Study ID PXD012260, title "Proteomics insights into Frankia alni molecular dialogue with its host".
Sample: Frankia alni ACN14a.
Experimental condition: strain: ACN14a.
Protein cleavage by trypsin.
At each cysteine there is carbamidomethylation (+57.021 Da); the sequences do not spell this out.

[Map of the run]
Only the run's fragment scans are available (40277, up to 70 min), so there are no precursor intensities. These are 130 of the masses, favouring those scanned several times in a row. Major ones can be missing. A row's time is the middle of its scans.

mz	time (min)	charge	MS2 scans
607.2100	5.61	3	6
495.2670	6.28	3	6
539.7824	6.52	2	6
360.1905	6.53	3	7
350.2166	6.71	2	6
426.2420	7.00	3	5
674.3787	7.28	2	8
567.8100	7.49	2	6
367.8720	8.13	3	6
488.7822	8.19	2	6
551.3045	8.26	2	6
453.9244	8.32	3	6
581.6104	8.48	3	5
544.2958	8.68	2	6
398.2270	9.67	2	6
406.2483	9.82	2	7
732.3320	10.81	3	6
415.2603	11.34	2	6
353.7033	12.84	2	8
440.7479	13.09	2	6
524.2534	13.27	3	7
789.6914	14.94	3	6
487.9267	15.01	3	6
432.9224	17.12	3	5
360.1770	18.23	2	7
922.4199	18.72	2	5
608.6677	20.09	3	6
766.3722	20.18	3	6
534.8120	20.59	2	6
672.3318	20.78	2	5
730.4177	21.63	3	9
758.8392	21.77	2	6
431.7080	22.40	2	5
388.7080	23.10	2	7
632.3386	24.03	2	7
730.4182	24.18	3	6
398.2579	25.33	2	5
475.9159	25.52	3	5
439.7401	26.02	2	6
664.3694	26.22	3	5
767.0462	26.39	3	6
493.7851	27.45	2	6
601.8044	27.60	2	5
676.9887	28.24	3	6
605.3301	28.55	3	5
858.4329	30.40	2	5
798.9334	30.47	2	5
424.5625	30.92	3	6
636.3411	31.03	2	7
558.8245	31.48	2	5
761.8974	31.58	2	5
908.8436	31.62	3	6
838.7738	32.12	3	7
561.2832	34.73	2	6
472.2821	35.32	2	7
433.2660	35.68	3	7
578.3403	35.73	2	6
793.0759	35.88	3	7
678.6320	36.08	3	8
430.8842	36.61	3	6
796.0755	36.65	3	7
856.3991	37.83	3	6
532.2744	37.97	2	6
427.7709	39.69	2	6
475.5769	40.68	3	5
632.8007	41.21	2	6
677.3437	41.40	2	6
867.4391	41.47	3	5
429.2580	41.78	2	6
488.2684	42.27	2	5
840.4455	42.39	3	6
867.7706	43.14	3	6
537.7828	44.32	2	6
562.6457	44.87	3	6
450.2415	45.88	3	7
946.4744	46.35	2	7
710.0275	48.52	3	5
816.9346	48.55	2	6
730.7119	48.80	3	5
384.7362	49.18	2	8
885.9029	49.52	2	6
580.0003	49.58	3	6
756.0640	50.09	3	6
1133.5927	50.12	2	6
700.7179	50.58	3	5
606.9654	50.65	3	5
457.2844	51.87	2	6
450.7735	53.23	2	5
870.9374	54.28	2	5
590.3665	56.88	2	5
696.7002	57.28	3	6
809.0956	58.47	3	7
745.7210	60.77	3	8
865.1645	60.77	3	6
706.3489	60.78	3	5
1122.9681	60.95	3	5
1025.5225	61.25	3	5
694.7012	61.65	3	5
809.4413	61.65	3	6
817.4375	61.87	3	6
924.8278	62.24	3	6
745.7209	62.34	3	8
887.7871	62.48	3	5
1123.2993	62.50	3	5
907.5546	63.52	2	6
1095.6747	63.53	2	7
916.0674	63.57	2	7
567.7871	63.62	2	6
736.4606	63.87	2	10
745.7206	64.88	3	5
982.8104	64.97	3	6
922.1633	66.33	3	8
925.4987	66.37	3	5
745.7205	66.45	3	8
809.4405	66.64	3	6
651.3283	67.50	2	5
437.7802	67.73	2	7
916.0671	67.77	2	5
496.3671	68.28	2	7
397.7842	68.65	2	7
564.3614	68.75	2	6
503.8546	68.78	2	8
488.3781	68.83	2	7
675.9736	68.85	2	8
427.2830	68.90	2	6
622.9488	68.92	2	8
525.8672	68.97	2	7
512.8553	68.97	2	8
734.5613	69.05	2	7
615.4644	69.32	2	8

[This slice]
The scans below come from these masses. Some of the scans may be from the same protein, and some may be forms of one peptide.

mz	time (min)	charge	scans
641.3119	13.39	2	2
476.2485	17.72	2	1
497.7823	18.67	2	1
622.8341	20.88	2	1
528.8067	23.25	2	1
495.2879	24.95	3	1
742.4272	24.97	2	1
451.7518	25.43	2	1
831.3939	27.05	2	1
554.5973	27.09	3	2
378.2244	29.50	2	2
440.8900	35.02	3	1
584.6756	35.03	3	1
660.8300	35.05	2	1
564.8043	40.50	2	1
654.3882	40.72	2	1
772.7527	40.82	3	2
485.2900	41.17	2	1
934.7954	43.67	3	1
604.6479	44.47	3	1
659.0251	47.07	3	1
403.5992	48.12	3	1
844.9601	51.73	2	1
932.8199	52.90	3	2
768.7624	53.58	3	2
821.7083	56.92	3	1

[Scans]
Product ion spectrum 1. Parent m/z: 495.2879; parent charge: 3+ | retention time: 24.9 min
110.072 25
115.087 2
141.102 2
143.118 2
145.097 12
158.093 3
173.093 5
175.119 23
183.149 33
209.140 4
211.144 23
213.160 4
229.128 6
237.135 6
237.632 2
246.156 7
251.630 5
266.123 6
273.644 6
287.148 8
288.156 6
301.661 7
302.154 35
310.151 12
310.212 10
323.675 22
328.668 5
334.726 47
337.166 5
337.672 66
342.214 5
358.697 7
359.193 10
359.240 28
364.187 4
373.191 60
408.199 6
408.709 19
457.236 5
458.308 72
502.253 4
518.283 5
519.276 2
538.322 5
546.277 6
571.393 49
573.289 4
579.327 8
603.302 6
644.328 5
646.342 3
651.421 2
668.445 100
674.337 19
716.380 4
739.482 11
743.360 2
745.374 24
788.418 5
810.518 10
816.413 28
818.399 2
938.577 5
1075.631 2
Candidate peptides:
1. TAHVHGAAAPLVLAR (99%)
Source protein: Phenylalanine--tRNA ligase alpha subunit (pheS, Q0RFA3)
Assigned peaks:
ion	m/z
y6	668.445
y4	458.308
b7^2+	337.672
b8^2+	373.191
y5	571.393
y6^2+	334.726
b6^2+	302.154
int. PL-28	183.149
y3	359.240
b9	816.413
H immonium	110.072
b8	745.374
int. PL	211.144
y1	175.119
b9^2+	408.709
b7	674.337
b3	310.151
a2	145.097
y7	739.482
y8	810.518
int. PLV	310.212
y2	246.156
b5	546.277
b6	603.302
int. HGA	266.123
y2-17	229.128
int. HV	237.135
b5^2+	273.644
y11^2+	538.322
b2	173.093
y3-17	342.214
a9	788.418
y10	938.577
b10^2+	457.236
a5	518.283
b7-18^2+	328.668
b8-18^2+	364.187
int. HV-28	209.140
int. LV	213.160
a7	646.342
y1-17	158.093
y6-17	651.421
y11	1075.631

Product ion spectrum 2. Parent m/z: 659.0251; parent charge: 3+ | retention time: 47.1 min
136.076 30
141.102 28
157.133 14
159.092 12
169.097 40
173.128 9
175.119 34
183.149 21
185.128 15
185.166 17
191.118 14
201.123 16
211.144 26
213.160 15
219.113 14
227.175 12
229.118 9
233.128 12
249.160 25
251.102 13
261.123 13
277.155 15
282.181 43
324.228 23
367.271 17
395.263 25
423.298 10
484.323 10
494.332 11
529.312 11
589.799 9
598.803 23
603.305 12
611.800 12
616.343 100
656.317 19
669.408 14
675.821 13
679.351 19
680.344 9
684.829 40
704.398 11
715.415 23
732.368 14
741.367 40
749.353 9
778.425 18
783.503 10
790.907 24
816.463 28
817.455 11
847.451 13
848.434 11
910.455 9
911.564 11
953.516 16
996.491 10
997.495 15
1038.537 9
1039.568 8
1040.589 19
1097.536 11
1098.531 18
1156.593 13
Candidate peptides:
1. APLLVLGN[+0.9840]GADHTVPASVSR (98%)
Source protein: AB hydrolase-1 domain-containing protein (FRAAL0482, Q0RTE4)
Assigned peaks:
ion	m/z
y6	616.343
b3	282.181
y15^2+	741.367
y14^2+	684.829
b2	169.097
y1	175.119
a2	141.102
y8	816.463
int. PL	211.144
b4	395.263
y16^2+	790.907
y7	715.415
int. PLL	324.228
y12^2+	598.803
int. PL-28	183.149
y13^2+	656.317
a4	367.271
int. LV-28	185.166
y9	953.516
int. TV	201.123
int. LV	213.160
y15-18^2+	732.368
y17^2+	847.451
y14-18^2+	675.821
int. LL	227.175
b5	494.332
int. PLLV	423.298
y12-18^2+	589.799
int. TV-28	173.128

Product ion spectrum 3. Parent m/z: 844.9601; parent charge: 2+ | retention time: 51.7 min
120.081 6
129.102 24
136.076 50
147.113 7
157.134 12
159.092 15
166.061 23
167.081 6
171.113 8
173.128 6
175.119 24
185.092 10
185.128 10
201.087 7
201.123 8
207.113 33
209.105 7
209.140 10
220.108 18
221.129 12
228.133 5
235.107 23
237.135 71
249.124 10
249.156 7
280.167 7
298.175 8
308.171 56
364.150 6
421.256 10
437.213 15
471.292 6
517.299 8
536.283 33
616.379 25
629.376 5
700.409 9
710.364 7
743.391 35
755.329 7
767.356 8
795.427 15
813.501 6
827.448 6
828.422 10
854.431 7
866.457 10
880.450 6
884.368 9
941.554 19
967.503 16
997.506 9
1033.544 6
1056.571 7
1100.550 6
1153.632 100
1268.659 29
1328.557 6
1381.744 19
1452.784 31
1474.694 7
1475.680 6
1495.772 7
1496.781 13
Candidate peptides:
1. VHALDPDQLAAAVAAAR (99%)
Source protein: Phenylalanine--tRNA ligase alpha subunit (pheS, Q0RFA3)
Assigned peaks:
ion	m/z
y12	1153.632
b2	237.135
b3	308.171
b5	536.283
y15	1452.784
y13	1268.659
y1	175.119
y14	1381.744
y10	941.554
y16^2+	795.427
int. HALD	437.213
b16-18	1496.781
int. AL-28	157.134
int. AL	185.128
b4	421.256
a2	209.140
y8	700.409
int. AV	171.113
int. HA	209.105
y11	1056.571
y9	813.501
y7	629.376

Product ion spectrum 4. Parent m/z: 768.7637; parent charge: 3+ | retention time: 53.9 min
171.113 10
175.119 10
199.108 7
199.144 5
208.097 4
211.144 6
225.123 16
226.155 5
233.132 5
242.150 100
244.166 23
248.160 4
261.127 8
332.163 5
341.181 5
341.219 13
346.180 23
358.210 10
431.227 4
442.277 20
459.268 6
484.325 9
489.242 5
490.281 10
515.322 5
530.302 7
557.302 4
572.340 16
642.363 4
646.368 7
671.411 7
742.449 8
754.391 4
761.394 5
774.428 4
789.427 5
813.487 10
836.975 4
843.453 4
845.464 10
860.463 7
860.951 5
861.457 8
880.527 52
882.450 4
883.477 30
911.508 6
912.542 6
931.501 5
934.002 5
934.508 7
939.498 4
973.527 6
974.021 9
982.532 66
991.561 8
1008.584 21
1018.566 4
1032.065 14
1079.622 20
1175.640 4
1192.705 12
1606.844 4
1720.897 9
Candidate peptides:
1. LQVPTPGRPLWQAAFANVNPK (90%)
Source protein: AB hydrolase-1 domain-containing protein (FRAAL0482, Q0RTE4)
Assigned peaks:
ion	m/z
b2	242.150
y18^2+	982.532
y16^2+	883.477
y2	244.166
b2-17	225.123
y19^2+	1032.065
b3	341.219
y3	358.210
int. PT-28	171.113
y18-18^2+ isotope	974.021
int. PT	199.108
y17^2+ isotope	934.508
y8	860.463
y18-18^2+	973.527
int. PL	211.144
y17^2+	934.002
y2-18	226.155
y9	931.501
y7	789.427
y3-17	341.181
y6	642.363
Likely interfering peptide: LAQTSTQIIDQCVAQGVPFAR (3+, m/z 768.40): y1 175.119, y4 490.281, y6 646.368, y7 774.428, b8 843.453, y8 845.464

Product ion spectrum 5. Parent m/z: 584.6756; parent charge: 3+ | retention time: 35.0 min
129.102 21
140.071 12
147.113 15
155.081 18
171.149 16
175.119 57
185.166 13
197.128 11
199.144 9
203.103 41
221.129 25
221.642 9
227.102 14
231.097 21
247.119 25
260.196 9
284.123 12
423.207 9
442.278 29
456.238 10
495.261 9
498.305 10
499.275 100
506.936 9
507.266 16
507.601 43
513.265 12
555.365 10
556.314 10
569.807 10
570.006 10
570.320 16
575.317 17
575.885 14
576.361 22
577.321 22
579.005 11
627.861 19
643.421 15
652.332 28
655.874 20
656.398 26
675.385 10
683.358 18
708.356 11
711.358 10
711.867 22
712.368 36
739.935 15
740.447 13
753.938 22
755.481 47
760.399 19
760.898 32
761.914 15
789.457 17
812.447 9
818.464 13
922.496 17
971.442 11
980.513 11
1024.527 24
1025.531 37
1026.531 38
Candidate peptides:
1. VLREERVDVTLPVAR (99%)
Source protein: Phenylalanine--tRNA ligase alpha subunit (pheS, Q0RFA3)
Assigned peaks:
ion	m/z
b8^2+	499.275
y1	175.119
y7	755.481
y4	442.278
b13^2+	753.938
b11^2+	655.874
y11^2+	627.861
b14^2+	789.457
y13-17^2+	761.914
y14-17^2+	818.464
a2	185.166
precursor-17^3+	579.005
b8-17	980.513
b4	498.305
y5	555.365
y4^2+	221.642

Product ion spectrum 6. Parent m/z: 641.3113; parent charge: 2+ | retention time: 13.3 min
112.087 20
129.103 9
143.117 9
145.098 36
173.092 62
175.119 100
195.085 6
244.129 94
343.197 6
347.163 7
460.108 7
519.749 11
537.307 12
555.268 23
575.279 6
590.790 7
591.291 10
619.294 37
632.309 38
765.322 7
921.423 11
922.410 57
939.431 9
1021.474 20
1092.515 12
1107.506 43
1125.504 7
Candidate peptides:
1. TAAVGSYERGDR (99%)
Source protein: HTH-type transcriptional regulator (FRAAL1314, Q0RR48)
Assigned peaks:
ion	m/z
y1	175.119
b3	244.129
b2	173.092
y8-17	922.410
b11	1107.506
y5	632.309
a2	145.098
y10^2+	555.268
y9-17	1021.474
R-17 immonium	112.087
y10-17	1092.515
y8-18	921.423
y9^2+	519.749
y8	939.431
y3	347.163
y11^2+	590.790
b4	343.197

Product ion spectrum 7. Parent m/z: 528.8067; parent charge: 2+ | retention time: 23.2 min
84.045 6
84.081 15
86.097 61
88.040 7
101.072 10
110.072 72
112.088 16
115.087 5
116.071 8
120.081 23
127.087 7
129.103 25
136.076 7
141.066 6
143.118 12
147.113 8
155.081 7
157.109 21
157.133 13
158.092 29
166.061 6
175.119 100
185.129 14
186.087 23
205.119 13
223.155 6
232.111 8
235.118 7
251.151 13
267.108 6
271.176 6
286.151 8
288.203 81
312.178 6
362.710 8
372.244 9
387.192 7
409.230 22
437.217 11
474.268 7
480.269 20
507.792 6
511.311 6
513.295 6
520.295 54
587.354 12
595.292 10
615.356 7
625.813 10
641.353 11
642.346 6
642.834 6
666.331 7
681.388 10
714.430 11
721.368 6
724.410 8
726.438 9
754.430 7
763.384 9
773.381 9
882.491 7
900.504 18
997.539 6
Candidate peptides:
1. RWVAQIQR (99%)
Source protein: HTH-type transcriptional regulator (FRAAL1314, Q0RR48)
Assigned peaks:
ion	m/z
y1	175.119
L/I immonium	86.097
precursor-17^2+	520.295
y1-17	158.092
y1-18	157.109
y7	900.504
R-17 immonium	112.088
y6	714.430
b5	641.353
Q immonium	101.072
a6	726.438
y2-17	286.151
b7	882.491
y5	615.356
b6	754.430
b5-18^2+	312.178
b4	513.295
Q-17 immonium	84.045

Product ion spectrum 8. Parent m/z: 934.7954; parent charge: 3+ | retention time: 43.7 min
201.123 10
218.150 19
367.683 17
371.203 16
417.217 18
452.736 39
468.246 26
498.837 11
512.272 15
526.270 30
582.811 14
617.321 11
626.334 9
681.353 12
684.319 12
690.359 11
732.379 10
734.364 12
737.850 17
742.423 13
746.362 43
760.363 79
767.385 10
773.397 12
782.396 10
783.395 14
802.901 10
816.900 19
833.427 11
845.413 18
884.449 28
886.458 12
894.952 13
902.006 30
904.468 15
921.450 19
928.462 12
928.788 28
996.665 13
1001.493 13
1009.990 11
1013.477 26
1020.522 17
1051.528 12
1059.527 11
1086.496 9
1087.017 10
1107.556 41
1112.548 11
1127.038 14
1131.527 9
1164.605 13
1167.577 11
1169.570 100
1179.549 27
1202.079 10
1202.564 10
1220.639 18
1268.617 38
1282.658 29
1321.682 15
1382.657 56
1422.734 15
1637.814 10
Candidate peptides:
1. DLEALRGEPTADNHIGVTEVTDSYAK as its M+1 isotope (90%)
Source protein: AB hydrolase-1 domain-containing protein (FRAAL0482, Q0RTE4)
Assigned peaks:
ion	m/z
y11	1169.570
b14^2+	760.363
b13	1382.657
b12	1268.617
y12	1282.658
precursor-17^3+	928.788
b8	884.449
y9	1013.477
y4	468.246
b15^2+	816.900
y2	218.150
b16^2+	845.413
y7	783.395
b17^2+	894.952
b19-17^2+	1001.493
y6	684.319
b6-17	681.353
precursor-18^3+	928.462
y10	1112.548
b20^2+	1059.527
b22^2+	1167.577
b19^2+	1009.990
y14^2+	767.385
a2	201.123
b23-17^2+	1202.564
b23-18^2+	1202.079

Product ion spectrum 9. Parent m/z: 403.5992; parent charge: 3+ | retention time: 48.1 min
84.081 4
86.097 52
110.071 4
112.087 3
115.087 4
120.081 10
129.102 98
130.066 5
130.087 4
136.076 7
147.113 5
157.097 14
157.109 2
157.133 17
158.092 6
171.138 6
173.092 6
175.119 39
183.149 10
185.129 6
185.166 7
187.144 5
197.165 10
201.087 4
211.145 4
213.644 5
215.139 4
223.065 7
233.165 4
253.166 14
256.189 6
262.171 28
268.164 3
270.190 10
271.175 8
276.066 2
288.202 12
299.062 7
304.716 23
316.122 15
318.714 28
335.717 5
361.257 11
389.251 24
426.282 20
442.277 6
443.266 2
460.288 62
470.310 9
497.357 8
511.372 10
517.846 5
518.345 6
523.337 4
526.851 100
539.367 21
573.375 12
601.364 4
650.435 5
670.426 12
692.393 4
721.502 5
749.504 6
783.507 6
Candidate peptides:
1. GVLRLPLATLR (99%)
Source protein: AB hydrolase-1 domain-containing protein (FRAAL0482, Q0RTE4)
Assigned peaks:
ion	m/z
y9^2+	526.851
a2	129.102
y4	460.288
L/I immonium	86.097
y1	175.119
b6^2+	318.714
y3	389.251
b5	539.367
b4	426.282
int. LA-28	157.133
b2	157.097
y6	670.426
y2	288.202
y5	573.375
int. LP-28	183.149
b5^2+	270.190
a5	511.372
y8^2+	470.310
y2-17	271.175
y4-18	442.277
int. LA	185.129
b7	749.504
y1-17	158.092
y7	783.507
int. AT	173.092
y9-17^2+	518.345
b4^2+	213.644
b10^2+	517.846
int. TL-28	187.144
y6^2+	335.717
int. LP	211.145
int. TL	215.139
R-17 immonium	112.087
y4-17	443.266
y1-18	157.109

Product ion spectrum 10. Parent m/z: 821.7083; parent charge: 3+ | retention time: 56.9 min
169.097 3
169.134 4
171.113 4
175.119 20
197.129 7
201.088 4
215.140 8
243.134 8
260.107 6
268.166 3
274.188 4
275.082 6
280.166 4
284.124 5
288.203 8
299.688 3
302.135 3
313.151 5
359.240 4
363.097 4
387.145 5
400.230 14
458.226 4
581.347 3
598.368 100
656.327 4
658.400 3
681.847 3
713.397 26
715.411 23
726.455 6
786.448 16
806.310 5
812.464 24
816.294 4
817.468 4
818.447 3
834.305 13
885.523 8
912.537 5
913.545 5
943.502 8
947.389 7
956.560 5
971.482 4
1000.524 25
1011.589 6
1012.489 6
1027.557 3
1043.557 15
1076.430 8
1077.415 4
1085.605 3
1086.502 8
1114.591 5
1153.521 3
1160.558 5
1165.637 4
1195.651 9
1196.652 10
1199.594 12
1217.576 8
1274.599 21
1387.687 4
Candidate peptides:
1. VCSDEGWIEIGGCGMVDPNVLR (99%)
Source protein: Phenylalanine--tRNA ligase alpha subunit (pheS, Q0RFA3)
Assigned peaks:
ion	m/z
y5	598.368
y6	713.397
y9	1000.524
y7	812.464
y12	1274.599
y1	175.119
b7	834.305
y8	943.502
b9	1076.430
int. IE	243.134
int. IE-28	215.140
y2	288.203
y11	1217.576
b8	947.389
int. GGC	275.082
b2	260.107
y10	1160.558
a7	806.310
int. IG	171.113
b7-18	816.294
y13	1387.687
int. CSD	363.097
y5-17	581.347
y5^2+	299.688
Likely interfering peptide: TGM[+15.9949]EHGGITPVGLPADWPLLIDR (3+, m/z 821.09): y6 726.455, y7 912.537, y8 1027.557, y10 1195.651

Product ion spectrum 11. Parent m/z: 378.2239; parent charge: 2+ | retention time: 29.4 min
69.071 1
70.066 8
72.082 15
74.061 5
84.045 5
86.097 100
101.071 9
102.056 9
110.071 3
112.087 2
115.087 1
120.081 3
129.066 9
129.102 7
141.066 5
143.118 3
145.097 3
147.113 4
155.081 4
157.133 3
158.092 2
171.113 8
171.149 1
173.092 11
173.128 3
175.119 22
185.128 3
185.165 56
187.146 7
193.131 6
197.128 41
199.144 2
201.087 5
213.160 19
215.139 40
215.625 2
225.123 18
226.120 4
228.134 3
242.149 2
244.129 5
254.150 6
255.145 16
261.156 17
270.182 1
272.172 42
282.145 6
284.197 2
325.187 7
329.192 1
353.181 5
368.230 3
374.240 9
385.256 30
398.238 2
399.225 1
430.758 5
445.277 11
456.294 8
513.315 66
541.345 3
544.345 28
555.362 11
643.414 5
Candidate peptides:
1. ELGALPR (99%)
Source protein: Phenylalanine--tRNA ligase alpha subunit (pheS, Q0RFA3)
Assigned peaks:
ion	m/z
L/I immonium	86.097
y5	513.315
y2	272.172
a2	215.139
y3	385.256
y1	175.119
b2-18	225.123
y2-17	255.145
int. GA-28	101.071
int. GA	129.066
a1	102.056
int. LG	171.113
y4	456.294
P immonium	70.066
b3-18	282.145
E-18 immonium	84.045
b4-18	353.181
int. AL-28	157.133
int. AL	185.128
y3-17	368.230
int. LG-28	143.118
y1-17	158.092
R-17 immonium	112.087
int. LGA	242.149

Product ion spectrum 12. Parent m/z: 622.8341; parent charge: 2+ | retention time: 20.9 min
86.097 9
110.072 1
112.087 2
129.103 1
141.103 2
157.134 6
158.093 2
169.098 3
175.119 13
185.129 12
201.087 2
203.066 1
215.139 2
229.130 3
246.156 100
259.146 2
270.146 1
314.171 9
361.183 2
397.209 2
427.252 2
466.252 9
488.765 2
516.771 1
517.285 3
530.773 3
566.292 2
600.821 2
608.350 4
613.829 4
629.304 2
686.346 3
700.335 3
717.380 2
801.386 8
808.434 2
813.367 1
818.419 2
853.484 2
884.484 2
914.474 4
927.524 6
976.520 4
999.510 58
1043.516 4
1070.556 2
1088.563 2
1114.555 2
Candidate peptides:
1. LAELTAERDAR (99%)
Source protein: Phenylalanine--tRNA ligase alpha subunit (pheS, Q0RFA3)
Assigned peaks:
ion	m/z
y2	246.156
b9	999.510
y1	175.119
b2	185.129
L/I immonium	86.097
b3	314.171
y8^2+	466.252
y7-17	801.386
a2	157.134
y8-17	914.474
precursor-18^2+	613.829
y9-17	1043.516
y6-17	700.335
y2-17	229.130
y9^2+	530.773
y4	517.285
b10	1070.556
int. AE	201.087
R-17 immonium	112.087
b4	427.252
int. LT	215.139
y10^2+	566.292
y7	818.419
y3	361.183
y10-17	1114.555
b8	884.484
y1-17	158.093
y5-17	629.304

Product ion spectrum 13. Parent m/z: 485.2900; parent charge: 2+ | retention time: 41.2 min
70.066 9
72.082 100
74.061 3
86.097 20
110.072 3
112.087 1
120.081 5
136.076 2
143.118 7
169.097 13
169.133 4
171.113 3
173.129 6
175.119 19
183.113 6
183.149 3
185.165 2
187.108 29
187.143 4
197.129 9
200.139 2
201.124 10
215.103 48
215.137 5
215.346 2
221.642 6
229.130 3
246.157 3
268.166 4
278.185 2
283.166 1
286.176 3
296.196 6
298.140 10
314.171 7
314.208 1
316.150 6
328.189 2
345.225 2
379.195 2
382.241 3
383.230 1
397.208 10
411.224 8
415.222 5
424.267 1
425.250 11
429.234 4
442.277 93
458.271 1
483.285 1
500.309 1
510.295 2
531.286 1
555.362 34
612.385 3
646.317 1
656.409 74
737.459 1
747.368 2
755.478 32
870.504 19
Against scan 5, the neutral mass is about 782.44 Da lighter. Recurring here: scan 5's y1, y4, y4^2+, y5 and y7.
Candidate peptides:
1. VDVTLPVAR (99%)
Source protein: Phenylalanine--tRNA ligase alpha subunit (pheS, Q0RFA3)
Assigned peaks:
ion	m/z
V immonium	72.082
y4	442.277
y6	656.409
b2	215.103
y5	555.362
y7	755.478
a2	187.108
L/I immonium	86.097
y8	870.504
y1	175.119
y4-17	425.250
int. DVT-18	298.140
int. VT	201.124
b4-18	397.208
P immonium	70.066
int. PV	197.129
b3	314.171
int. VA-28	143.118
int. VTL-18	296.196
int. DVT	316.150
int. VT-28	173.129
int. VT-18	183.113
y4^2+	221.642
int. TL	215.137
b4	415.222
int. PV-28	169.133
int. TL-28	187.143
int. DVTL	429.234
int. PVA	268.166
y2-17	229.130
y2	246.157
T immonium	74.061
int. VA	171.113
a3	286.176
y3	345.225
b5-18	510.295
y5^2+	278.185
int. VTL	314.208
y4-18	424.267
R-17 immonium	112.087

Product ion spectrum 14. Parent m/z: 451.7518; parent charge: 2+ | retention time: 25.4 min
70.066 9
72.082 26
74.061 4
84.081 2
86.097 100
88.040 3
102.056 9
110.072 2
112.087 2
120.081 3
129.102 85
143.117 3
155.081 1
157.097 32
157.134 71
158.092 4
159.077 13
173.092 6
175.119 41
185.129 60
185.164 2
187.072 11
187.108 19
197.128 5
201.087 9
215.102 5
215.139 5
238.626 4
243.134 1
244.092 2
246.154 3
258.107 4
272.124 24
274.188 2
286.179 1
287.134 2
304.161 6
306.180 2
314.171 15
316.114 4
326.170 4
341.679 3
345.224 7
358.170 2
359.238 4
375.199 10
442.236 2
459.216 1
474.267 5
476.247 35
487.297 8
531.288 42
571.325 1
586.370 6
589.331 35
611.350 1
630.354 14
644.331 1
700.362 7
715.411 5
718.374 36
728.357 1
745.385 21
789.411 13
Against scan 12, this peptide measures about 342.16 Da lighter. Shared peaks include scan 12's b2, b3 and y1. Shifted by that mass: that scan's y7 to 476.247 (y4 here).
Candidate peptides:
1. LAELTAER (99%)
Source protein: Phenylalanine--tRNA ligase alpha subunit (pheS, Q0RFA3)
Assigned peaks:
ion	m/z
L/I immonium	86.097
a2	157.134
b2	185.129
y1	175.119
y6	718.374
y4	476.247
y5	589.331
b3	314.171
y7	789.411
y3	375.199
int. AE	201.087
E immonium	102.056
y6-18	700.362
int. TA	173.092
y2	304.161
int. LT	215.139
int. LT-18	197.128
y1-17	158.092
y4^2+	238.626
T immonium	74.061
y2-17	287.134
y3-17	358.170
R-17 immonium	112.087
int. EL	243.134
y5-18	571.325
int. TA-18	155.081
y4-17	459.216
a3	286.179
Likely interfering peptide: GVDVGEAVR (2+, m/z 451.24): b2 157.097, b3 272.124, y2 274.188, y3 345.224, y4 474.267, y5 531.288, y6 630.354, y7 745.385

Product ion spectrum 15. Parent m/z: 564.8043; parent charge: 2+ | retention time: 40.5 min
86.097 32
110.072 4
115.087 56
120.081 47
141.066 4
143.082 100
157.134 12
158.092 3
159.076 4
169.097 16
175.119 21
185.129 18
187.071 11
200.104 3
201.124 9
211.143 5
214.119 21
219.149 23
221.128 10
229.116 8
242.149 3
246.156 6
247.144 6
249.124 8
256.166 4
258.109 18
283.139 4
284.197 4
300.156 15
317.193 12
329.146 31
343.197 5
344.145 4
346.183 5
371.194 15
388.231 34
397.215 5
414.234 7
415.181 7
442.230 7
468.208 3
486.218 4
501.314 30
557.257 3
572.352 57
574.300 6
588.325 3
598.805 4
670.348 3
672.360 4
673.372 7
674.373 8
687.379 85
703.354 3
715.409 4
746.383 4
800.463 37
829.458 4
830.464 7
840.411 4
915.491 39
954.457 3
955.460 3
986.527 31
Candidate peptides:
1. AAADLDALAAAR (99%)
Source protein: Phenylalanine--tRNA ligase alpha subunit (pheS, Q0RFA3)
Assigned peaks:
ion	m/z
b2	143.082
y7	687.379
y6	572.352
a2	115.087
y9	915.491
y8	800.463
y4	388.231
L/I immonium	86.097
y10	986.527
b4	329.146
y5	501.314
y1	175.119
b3	214.119
int. AAD	258.109
int. AL	185.129
int. ADL	300.156
int. AADL	371.194
y3	317.193
int. AL-28	157.134
int. AD	187.071
int. DL-28	201.124
int. DL	229.116
a5	414.234
int. ADLD	415.181
b5	442.230
y2	246.156
int. AD-28	159.076
int. DLD	344.145
int. ALA	256.166
y7-17	670.348
y1-17	158.092
b6	557.257

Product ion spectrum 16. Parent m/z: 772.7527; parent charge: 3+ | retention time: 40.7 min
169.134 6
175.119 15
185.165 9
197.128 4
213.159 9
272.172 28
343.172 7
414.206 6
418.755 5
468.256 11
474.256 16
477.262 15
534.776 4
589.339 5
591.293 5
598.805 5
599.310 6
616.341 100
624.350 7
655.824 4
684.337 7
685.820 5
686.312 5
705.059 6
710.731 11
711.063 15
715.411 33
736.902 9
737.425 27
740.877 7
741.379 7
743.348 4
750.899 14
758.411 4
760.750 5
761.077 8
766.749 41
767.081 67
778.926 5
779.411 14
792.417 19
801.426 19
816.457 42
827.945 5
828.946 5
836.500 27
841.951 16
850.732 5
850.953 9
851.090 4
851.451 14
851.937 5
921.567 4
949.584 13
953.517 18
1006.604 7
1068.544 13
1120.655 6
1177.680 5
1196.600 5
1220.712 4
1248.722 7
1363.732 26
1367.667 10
Compared with scan 2, the neutral mass is about 341.18 Da heavier. The peaks in common include scan 2's y1, y6, y7, y8, y9 and y12^2+.
Candidate peptides:
1. ADRAPLLVLGNGADHTVPASVSR (99%)
Source protein: AB hydrolase-1 domain-containing protein (FRAAL0482, Q0RTE4)
Assigned peaks:
ion	m/z
y6	616.341
precursor-17^3+	767.081
y8	816.457
precursor-18^3+	766.749
y7	715.411
b7	737.425
b8	836.500
b14	1363.732
b16-18^2+	792.417
b16^2+	801.426
y9	953.517
b17-18^2+	841.951
y21^3+ isotope	711.063
y1	175.119
y9^2+	477.262
b15^2+	750.899
b17^2+ isotope	851.451
y10	1068.544
b9	949.584
y21^3+	710.731
y9-18^2+	468.256
y14	1367.667
b17^2+	850.953
int. LV	213.159
int. LV-28	185.165
b6	624.350
y15^2+ isotope	741.379
b3	343.172
b10	1006.604
y14^2+	684.337
y15^2+	740.877
y6-17	599.310
b11	1120.655
b4	414.206
int. VP-28	169.134
b8^2+	418.755
y12^2+	598.805
y12	1196.600
b12	1177.680
b12^2+	589.339
y13^2+	655.824
int. VP	197.128
y10^2+	534.776

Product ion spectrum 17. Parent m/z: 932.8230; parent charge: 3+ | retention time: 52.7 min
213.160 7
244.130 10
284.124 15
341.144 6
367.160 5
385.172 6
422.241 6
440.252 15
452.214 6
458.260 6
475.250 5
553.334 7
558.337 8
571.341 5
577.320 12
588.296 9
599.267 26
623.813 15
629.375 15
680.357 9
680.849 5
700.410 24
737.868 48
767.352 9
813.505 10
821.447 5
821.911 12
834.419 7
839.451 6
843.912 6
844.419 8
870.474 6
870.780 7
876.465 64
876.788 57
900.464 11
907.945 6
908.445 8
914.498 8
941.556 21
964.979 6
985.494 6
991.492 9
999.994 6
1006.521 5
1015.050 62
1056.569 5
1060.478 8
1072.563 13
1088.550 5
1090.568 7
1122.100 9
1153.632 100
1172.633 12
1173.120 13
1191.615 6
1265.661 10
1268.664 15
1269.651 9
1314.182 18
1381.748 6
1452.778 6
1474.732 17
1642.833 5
Candidate peptides:
1. PAPGETVDPSRVHALDPDQLAAAVAAAR as its M+1 isotope (99%)
Source protein: Phenylalanine--tRNA ligase alpha subunit (pheS, Q0RFA3)
Assigned peaks:
ion	m/z
y12	1153.632
y20^2+	1015.050
int. PGETVD	599.267
y8	700.410
y10	941.556
y26^2+	1314.182
y7	629.375
int. PGE	284.124
y13	1268.664
y21^2+	1072.563
y23^2+	1172.633
b16^2+	821.911
y12^2+	577.320
y25^2+	1265.661
y9	813.505
b8	767.352
y22^2+	1122.100
y18-17^2+	914.498
y6	558.337
y15	1452.778
y14	1381.748
int. PGET	385.172
int. PDQ	341.144
b5	452.214
y11	1056.569
b16	1642.833

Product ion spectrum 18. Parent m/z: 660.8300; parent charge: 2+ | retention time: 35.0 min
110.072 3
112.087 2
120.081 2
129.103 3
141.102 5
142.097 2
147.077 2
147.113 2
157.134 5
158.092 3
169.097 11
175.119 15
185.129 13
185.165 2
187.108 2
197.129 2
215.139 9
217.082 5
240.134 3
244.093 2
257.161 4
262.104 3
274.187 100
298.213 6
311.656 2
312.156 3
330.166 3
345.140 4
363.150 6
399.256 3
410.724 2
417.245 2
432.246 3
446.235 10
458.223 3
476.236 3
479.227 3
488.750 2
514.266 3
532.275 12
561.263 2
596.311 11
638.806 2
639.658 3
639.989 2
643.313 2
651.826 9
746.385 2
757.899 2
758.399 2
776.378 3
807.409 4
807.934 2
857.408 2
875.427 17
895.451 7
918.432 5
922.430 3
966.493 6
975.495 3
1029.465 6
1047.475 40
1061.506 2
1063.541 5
Candidate peptides:
1. EIRDFVDGDVR (99%)
Source protein: Phenylalanine--tRNA ligase alpha subunit (pheS, Q0RFA3)
Assigned peaks:
ion	m/z
y2	274.187
b9	1047.475
b7	875.427
y1	175.119
y10^2+	596.311
y4	446.235
precursor-18^2+	651.826
a2	215.139
b9-18	1029.465
y2-17	257.161
b4	514.266
y8	922.430
y1-17	158.092
y5	561.263
b7-18	857.408
R-17 immonium	112.087
y9-17	1061.506
F immonium	120.081

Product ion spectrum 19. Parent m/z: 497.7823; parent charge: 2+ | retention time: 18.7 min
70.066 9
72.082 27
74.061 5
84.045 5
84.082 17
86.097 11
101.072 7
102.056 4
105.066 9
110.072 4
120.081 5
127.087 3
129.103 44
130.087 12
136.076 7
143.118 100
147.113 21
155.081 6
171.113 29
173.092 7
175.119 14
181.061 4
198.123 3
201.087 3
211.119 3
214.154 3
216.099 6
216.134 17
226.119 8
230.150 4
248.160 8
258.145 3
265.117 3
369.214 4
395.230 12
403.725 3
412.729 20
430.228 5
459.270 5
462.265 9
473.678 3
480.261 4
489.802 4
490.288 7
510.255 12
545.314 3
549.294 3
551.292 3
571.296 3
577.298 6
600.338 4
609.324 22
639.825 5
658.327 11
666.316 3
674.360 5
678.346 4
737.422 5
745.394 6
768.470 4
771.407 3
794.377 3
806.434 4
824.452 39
Candidate peptides:
1. AVSKVDFTK (99%)
Source protein: AB hydrolase-1 domain-containing protein (FRAAL0482, Q0RTE4)
Assigned peaks:
ion	m/z
a2	143.118
y1-18	129.103
y7	824.452
b2	171.113
V immonium	72.082
y5	609.324
y1	147.113
y7^2+	412.729
K-17 immonium	84.082
int. SK	216.134
y1-17	130.087
y4	510.255
y3	395.230
y8^2+	462.265
y2	248.160
y6	737.422
int. SKVD	430.228
T immonium	74.061
F immonium	120.081
y7-18	806.434
a3	230.150
y6^2+	369.214
b6	600.338
int. SK-18	198.123
b3	258.145
y7-18^2+	403.725

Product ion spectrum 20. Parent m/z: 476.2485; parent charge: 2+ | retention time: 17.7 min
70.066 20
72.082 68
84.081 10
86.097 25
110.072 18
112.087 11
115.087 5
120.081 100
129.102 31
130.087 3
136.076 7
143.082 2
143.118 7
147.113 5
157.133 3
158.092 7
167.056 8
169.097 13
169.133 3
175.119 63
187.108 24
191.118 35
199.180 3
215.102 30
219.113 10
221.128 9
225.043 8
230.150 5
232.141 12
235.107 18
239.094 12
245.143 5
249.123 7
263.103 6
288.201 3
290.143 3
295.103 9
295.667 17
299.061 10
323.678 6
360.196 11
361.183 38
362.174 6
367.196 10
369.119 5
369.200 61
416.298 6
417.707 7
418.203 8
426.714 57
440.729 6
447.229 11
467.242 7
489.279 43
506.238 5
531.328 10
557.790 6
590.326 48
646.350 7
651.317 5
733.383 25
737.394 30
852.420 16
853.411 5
Candidate peptides:
1. VDFTKADR (99%)
Source protein: AB hydrolase-1 domain-containing protein (FRAAL0482, Q0RTE4)
Assigned peaks:
ion	m/z
F immonium	120.081
V immonium	72.082
y1	175.119
y6^2+	369.200
y7^2+	426.714
y5	590.326
y4	489.279
y3	361.183
y6	737.394
b2	215.102
a2	187.108
int. DF-28	235.107
y5^2+	295.667
y7	852.420
y6-18^2+	360.196
R-17 immonium	112.087
K-17 immonium	84.081
int. FT-28	221.128
y7-17^2+	418.203
precursor-18^2+	467.242
int. FT	249.123
y1-17	158.092
y7-18^2+	417.707
int. DF	263.103
b3	362.174
int. TK	230.150
y4^2+	245.143
y2	290.143

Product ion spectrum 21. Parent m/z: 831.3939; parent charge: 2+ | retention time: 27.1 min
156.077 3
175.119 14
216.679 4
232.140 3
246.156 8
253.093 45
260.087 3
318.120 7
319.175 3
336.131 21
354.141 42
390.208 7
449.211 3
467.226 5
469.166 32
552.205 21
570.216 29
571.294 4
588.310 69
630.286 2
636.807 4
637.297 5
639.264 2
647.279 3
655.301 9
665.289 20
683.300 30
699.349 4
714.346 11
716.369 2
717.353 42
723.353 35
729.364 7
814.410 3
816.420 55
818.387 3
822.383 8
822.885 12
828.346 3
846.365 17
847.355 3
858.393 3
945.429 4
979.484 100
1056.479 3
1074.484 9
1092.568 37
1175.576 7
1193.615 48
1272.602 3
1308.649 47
Candidate peptides:
1. SEHDTLYVEPTASGR (99%)
Source protein: Phenylalanine--tRNA ligase alpha subunit (pheS, Q0RFA3)
Assigned peaks:
ion	m/z
y9	979.484
y6	588.310
y8	816.420
y11	1193.615
y12	1308.649
int. HD	253.093
y7	717.353
b3	354.141
y10	1092.568
y13^2+	723.353
b4	469.166
b6	683.300
b5	570.216
b5-18	552.205
b3-18	336.131
b6-18	665.289
b7	846.365
y1	175.119
precursor-17^2+	822.885
y13-18^2+	714.346
b9	1074.484
a6	655.301
precursor-18^2+	822.383
y4	390.208
int. HDTL	467.226
b8	945.429
y3	319.175
y2	232.140
b7-18	828.346

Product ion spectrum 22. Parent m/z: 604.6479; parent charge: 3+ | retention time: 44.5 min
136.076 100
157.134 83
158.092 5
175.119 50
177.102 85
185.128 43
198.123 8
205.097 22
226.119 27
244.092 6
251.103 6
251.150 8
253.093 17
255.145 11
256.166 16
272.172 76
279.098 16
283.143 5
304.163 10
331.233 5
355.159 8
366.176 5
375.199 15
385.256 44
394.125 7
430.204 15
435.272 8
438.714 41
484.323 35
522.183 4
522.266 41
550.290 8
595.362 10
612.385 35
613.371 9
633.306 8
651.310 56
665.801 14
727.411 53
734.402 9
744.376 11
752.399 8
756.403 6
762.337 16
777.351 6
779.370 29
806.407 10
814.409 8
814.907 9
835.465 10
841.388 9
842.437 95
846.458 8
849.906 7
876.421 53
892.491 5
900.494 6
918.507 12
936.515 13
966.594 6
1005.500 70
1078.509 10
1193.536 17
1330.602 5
Candidate peptides:
1. ALALLHDTTPQEFAER (99%)
Source protein: HTH-type transcriptional regulator (FRAAL1314, Q0RR48)
Assigned peaks:
ion	m/z
a2	157.134
y5	651.310
y7	876.421
y1	175.119
b2	185.128
y4	522.266
y7^2+	438.714
y6	779.370
y10	1193.536
y6-17	762.337
b3	256.166
y7-17^2+	430.204
y3	375.199
y11^2+	665.801
b9	936.515
b9-18	918.507
y9	1078.509
y2	304.163
b8	835.465
y14^2+ isotope	814.907
int. PQE	355.159
y5-18	633.306
y14^2+	814.409
int. ALLH	435.272
y11	1330.602
int. LHD	366.176
y1-17	158.092

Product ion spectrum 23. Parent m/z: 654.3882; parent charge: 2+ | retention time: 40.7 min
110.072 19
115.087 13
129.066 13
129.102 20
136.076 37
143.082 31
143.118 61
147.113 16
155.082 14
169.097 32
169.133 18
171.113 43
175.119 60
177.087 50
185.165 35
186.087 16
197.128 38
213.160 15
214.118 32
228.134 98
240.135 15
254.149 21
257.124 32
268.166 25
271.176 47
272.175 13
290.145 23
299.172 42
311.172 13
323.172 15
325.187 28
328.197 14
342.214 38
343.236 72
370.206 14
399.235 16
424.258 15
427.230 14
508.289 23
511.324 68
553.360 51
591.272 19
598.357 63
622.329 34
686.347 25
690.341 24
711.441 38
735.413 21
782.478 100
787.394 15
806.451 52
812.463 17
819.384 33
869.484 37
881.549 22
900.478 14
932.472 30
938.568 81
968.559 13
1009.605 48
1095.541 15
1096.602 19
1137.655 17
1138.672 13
Candidate peptides:
1. GLGAAGVAISPAPVK (99%)
Source protein: AB hydrolase-1 domain-containing protein (FRAAL0482, Q0RTE4)
Assigned peaks:
ion	m/z
y8	782.478
b3	228.134
y10	938.568
y3	343.236
y5	511.324
y6	598.357
a2	143.118
y11	1009.605
a4	271.176
b2	171.113
b4	299.172
y7	711.441
a5	342.214
int. PV	197.128
int. GAAG	257.124
int. PA	169.097
int. AA	143.082
int. APV	268.166
b7-18	508.289
y9	881.549
y1-18	129.102
int. PV-28	169.133
y13	1137.655
y1	147.113
a6	399.235
b6	427.230
b5	370.206
int. GA	129.066
int. AA-28	115.087

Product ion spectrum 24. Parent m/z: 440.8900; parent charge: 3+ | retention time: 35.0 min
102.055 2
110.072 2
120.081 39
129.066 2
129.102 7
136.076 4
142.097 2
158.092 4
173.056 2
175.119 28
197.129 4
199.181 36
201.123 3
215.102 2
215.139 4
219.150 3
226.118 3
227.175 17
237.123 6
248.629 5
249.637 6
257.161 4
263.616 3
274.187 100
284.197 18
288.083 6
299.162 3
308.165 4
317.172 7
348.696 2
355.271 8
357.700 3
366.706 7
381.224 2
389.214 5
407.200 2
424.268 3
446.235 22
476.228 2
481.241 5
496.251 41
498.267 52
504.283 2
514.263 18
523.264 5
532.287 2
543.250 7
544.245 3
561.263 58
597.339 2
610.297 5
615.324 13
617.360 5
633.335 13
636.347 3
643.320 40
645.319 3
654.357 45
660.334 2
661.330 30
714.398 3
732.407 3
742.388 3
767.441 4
Same neutral mass as scan 18, in a different charge state and at about the same time. Shared peaks include scan 18's b4, y1, y2, y4 and y5.
Candidate peptides:
1. EIRDFVDGDVR (99%)
Source protein: Phenylalanine--tRNA ligase alpha subunit (pheS, Q0RFA3)
Assigned peaks:
ion	m/z
y2	274.187
y5	561.263
b4-18	496.251
b5-18	643.320
F immonium	120.081
b5	661.330
y1	175.119
y4	446.235
b4	514.263
a5	633.335
y5-18	543.250
int. DGD	288.083
y3	389.214
b4-18^2+	248.629
a2	215.139
y2-17	257.161
y1-17	158.092
b6-18	742.388
int. IRDF	532.287
int. DG	173.056
b3-18	381.224
int. VD	215.102
a1	102.055
y6	660.334
Likely interfering peptide: LLGVPPER (2+, m/z 440.77): b2 227.175, b3 284.197, y4 498.267, y5 597.339, y6 654.357, y7 767.441

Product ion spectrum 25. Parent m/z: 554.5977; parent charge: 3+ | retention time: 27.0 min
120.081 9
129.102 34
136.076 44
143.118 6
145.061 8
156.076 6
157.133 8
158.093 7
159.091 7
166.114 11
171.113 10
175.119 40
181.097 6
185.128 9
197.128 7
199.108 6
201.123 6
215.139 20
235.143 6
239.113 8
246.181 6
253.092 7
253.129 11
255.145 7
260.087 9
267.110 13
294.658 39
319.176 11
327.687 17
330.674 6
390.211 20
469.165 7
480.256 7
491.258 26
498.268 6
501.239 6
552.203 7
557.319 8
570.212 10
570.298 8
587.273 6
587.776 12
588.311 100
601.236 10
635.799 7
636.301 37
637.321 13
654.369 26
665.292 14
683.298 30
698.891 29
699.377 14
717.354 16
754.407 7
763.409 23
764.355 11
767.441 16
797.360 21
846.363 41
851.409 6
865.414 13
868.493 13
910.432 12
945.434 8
The same neutral mass as scan 21, in a different charge state and at about the same time. Shared peaks include that scan's b6, b7, b8, y1, y3, y4, y6 and y7.
Candidate peptides:
1. SEHDTLYVEPTASGR (99%)
Source protein: Phenylalanine--tRNA ligase alpha subunit (pheS, Q0RFA3)
Assigned peaks:
ion	m/z
y6	588.311
Y immonium	136.076
b7	846.363
y1	175.119
y6^2+	294.658
b6	683.298
y5	491.258
y4	390.211
int. TL	215.139
y7	717.354
b6-18	665.292
y3	319.176
b5	570.212
int. PT-28	171.113
b8	945.434
int. SG	145.061
y6-18	570.298
int. HD	253.092
b4	469.165
int. TL-18	197.128
b5-18	552.203
y1-17	158.093
int. PT-18	181.097
int. PT	199.108
Likely interfering peptide: HENYGPVIVPPERR (3+, m/z 554.96): b2 267.110, y4 557.319, b5 601.236, y5 654.369, b7 797.360

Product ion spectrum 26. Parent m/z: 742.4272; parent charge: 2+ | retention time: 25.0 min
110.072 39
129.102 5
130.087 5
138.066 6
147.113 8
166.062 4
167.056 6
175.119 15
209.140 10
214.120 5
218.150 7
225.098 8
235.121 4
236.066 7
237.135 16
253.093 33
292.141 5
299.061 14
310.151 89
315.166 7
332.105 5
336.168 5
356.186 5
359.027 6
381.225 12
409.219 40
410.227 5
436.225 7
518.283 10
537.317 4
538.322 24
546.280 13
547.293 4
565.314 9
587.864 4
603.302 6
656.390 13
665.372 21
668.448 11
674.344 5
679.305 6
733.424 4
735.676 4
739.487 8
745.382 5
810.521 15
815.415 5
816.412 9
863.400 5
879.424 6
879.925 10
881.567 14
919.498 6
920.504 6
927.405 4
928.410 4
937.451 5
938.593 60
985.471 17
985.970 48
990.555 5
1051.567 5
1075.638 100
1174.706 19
Same neutral mass as scan 1, at another charge and at about the same time. Shared peaks include scan 1's b9, y1, y6, y7, y8, y10, y11 and y11^2+.
Candidate peptides:
1. TAHVHGAAAPLVLAR (99%)
Source protein: Phenylalanine--tRNA ligase alpha subunit (pheS, Q0RFA3)
Assigned peaks:
ion	m/z
y11	1075.638
b3	310.151
y10	938.593
b4	409.219
H immonium	110.072
y11^2+	538.322
y12	1174.706
int. HV	237.135
y1	175.119
y8	810.521
y9	881.567
y13^2+	656.390
b5	546.280
a4	381.225
y6	668.448
a5	518.283
int. HV-28	209.140
b9	816.412
y7	739.487
b6	603.302
b3-18	292.141
b8	745.382
b7	674.344
int. AAA	214.120
precursor-18^2+	733.424
y12^2+	587.864

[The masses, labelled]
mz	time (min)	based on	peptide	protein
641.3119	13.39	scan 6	TAAVGSYERGDR	HTH-type transcriptional regulator (Q0RR48)
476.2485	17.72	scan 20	VDFTKADR	AB hydrolase-1 domain-containing protein (Q0RTE4)
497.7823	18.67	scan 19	AVSKVDFTK	AB hydrolase-1 domain-containing protein (Q0RTE4)
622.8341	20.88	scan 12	LAELTAERDAR	pheS
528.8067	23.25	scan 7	RWVAQIQR	HTH-type transcriptional regulator (Q0RR48)
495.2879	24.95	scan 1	TAHVHGAAAPLVLAR	pheS
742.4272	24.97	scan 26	TAHVHGAAAPLVLAR	pheS
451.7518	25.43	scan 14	LAELTAER	pheS
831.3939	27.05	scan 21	SEHDTLYVEPTASGR	pheS
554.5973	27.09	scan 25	SEHDTLYVEPTASGR	pheS
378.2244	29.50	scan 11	ELGALPR	pheS
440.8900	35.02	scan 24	EIRDFVDGDVR	pheS
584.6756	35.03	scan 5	VLREERVDVTLPVAR	pheS
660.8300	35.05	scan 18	EIRDFVDGDVR	pheS
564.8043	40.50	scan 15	AAADLDALAAAR	pheS
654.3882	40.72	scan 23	GLGAAGVAISPAPVK	AB hydrolase-1 domain-containing protein (Q0RTE4)
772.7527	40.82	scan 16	ADRAPLLVLGNGADHTVPASVSR	AB hydrolase-1 domain-containing protein (Q0RTE4)
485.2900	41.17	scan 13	VDVTLPVAR	pheS
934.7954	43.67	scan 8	DLEALRGEPTADNHIGVTEVTDSYAK as its M+1 isotope	AB hydrolase-1 domain-containing protein (Q0RTE4)
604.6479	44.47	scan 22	ALALLHDTTPQEFAER	HTH-type transcriptional regulator (Q0RR48)
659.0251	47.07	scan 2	APLLVLGN[+0.9840]GADHTVPASVSR	AB hydrolase-1 domain-containing protein (Q0RTE4)
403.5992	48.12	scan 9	GVLRLPLATLR	AB hydrolase-1 domain-containing protein (Q0RTE4)
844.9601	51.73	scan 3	VHALDPDQLAAAVAAAR	pheS
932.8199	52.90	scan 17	PAPGETVDPSRVHALDPDQLAAAVAAAR as its M+1 isotope	pheS
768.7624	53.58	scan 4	LQVPTPGRPLWQAAFANVNPK	AB hydrolase-1 domain-containing protein (Q0RTE4)
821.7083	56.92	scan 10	VCSDEGWIEIGGCGMVDPNVLR	pheS

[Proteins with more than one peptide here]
- Scans 1, 3, 5, 10, 11, 12, 13, 14, 15, 17, 18, 21, 24, 25 and 26: 12 peptides of Phenylalanine--tRNA ligase alpha subunit (pheS, Q0RFA3). These scans cover residues 2-29, 34-60, 62-68, 93-118, 171-185, 297-318 and 348-358 of its 367 residues.
- Scans 2, 4, 8, 9, 16, 19, 20 and 23: 8 peptides of AB hydrolase-1 domain-containing protein (FRAAL0482, Q0RTE4). These scans cover residues 59-84, 112-137 and 180-232 of its 282 residues.
- Scans 6, 7 and 22: 3 peptides of HTH-type transcriptional regulator (FRAAL1314, Q0RR48). These scans cover residues 40-51, 108-115 and 134-149 of its 169 residues.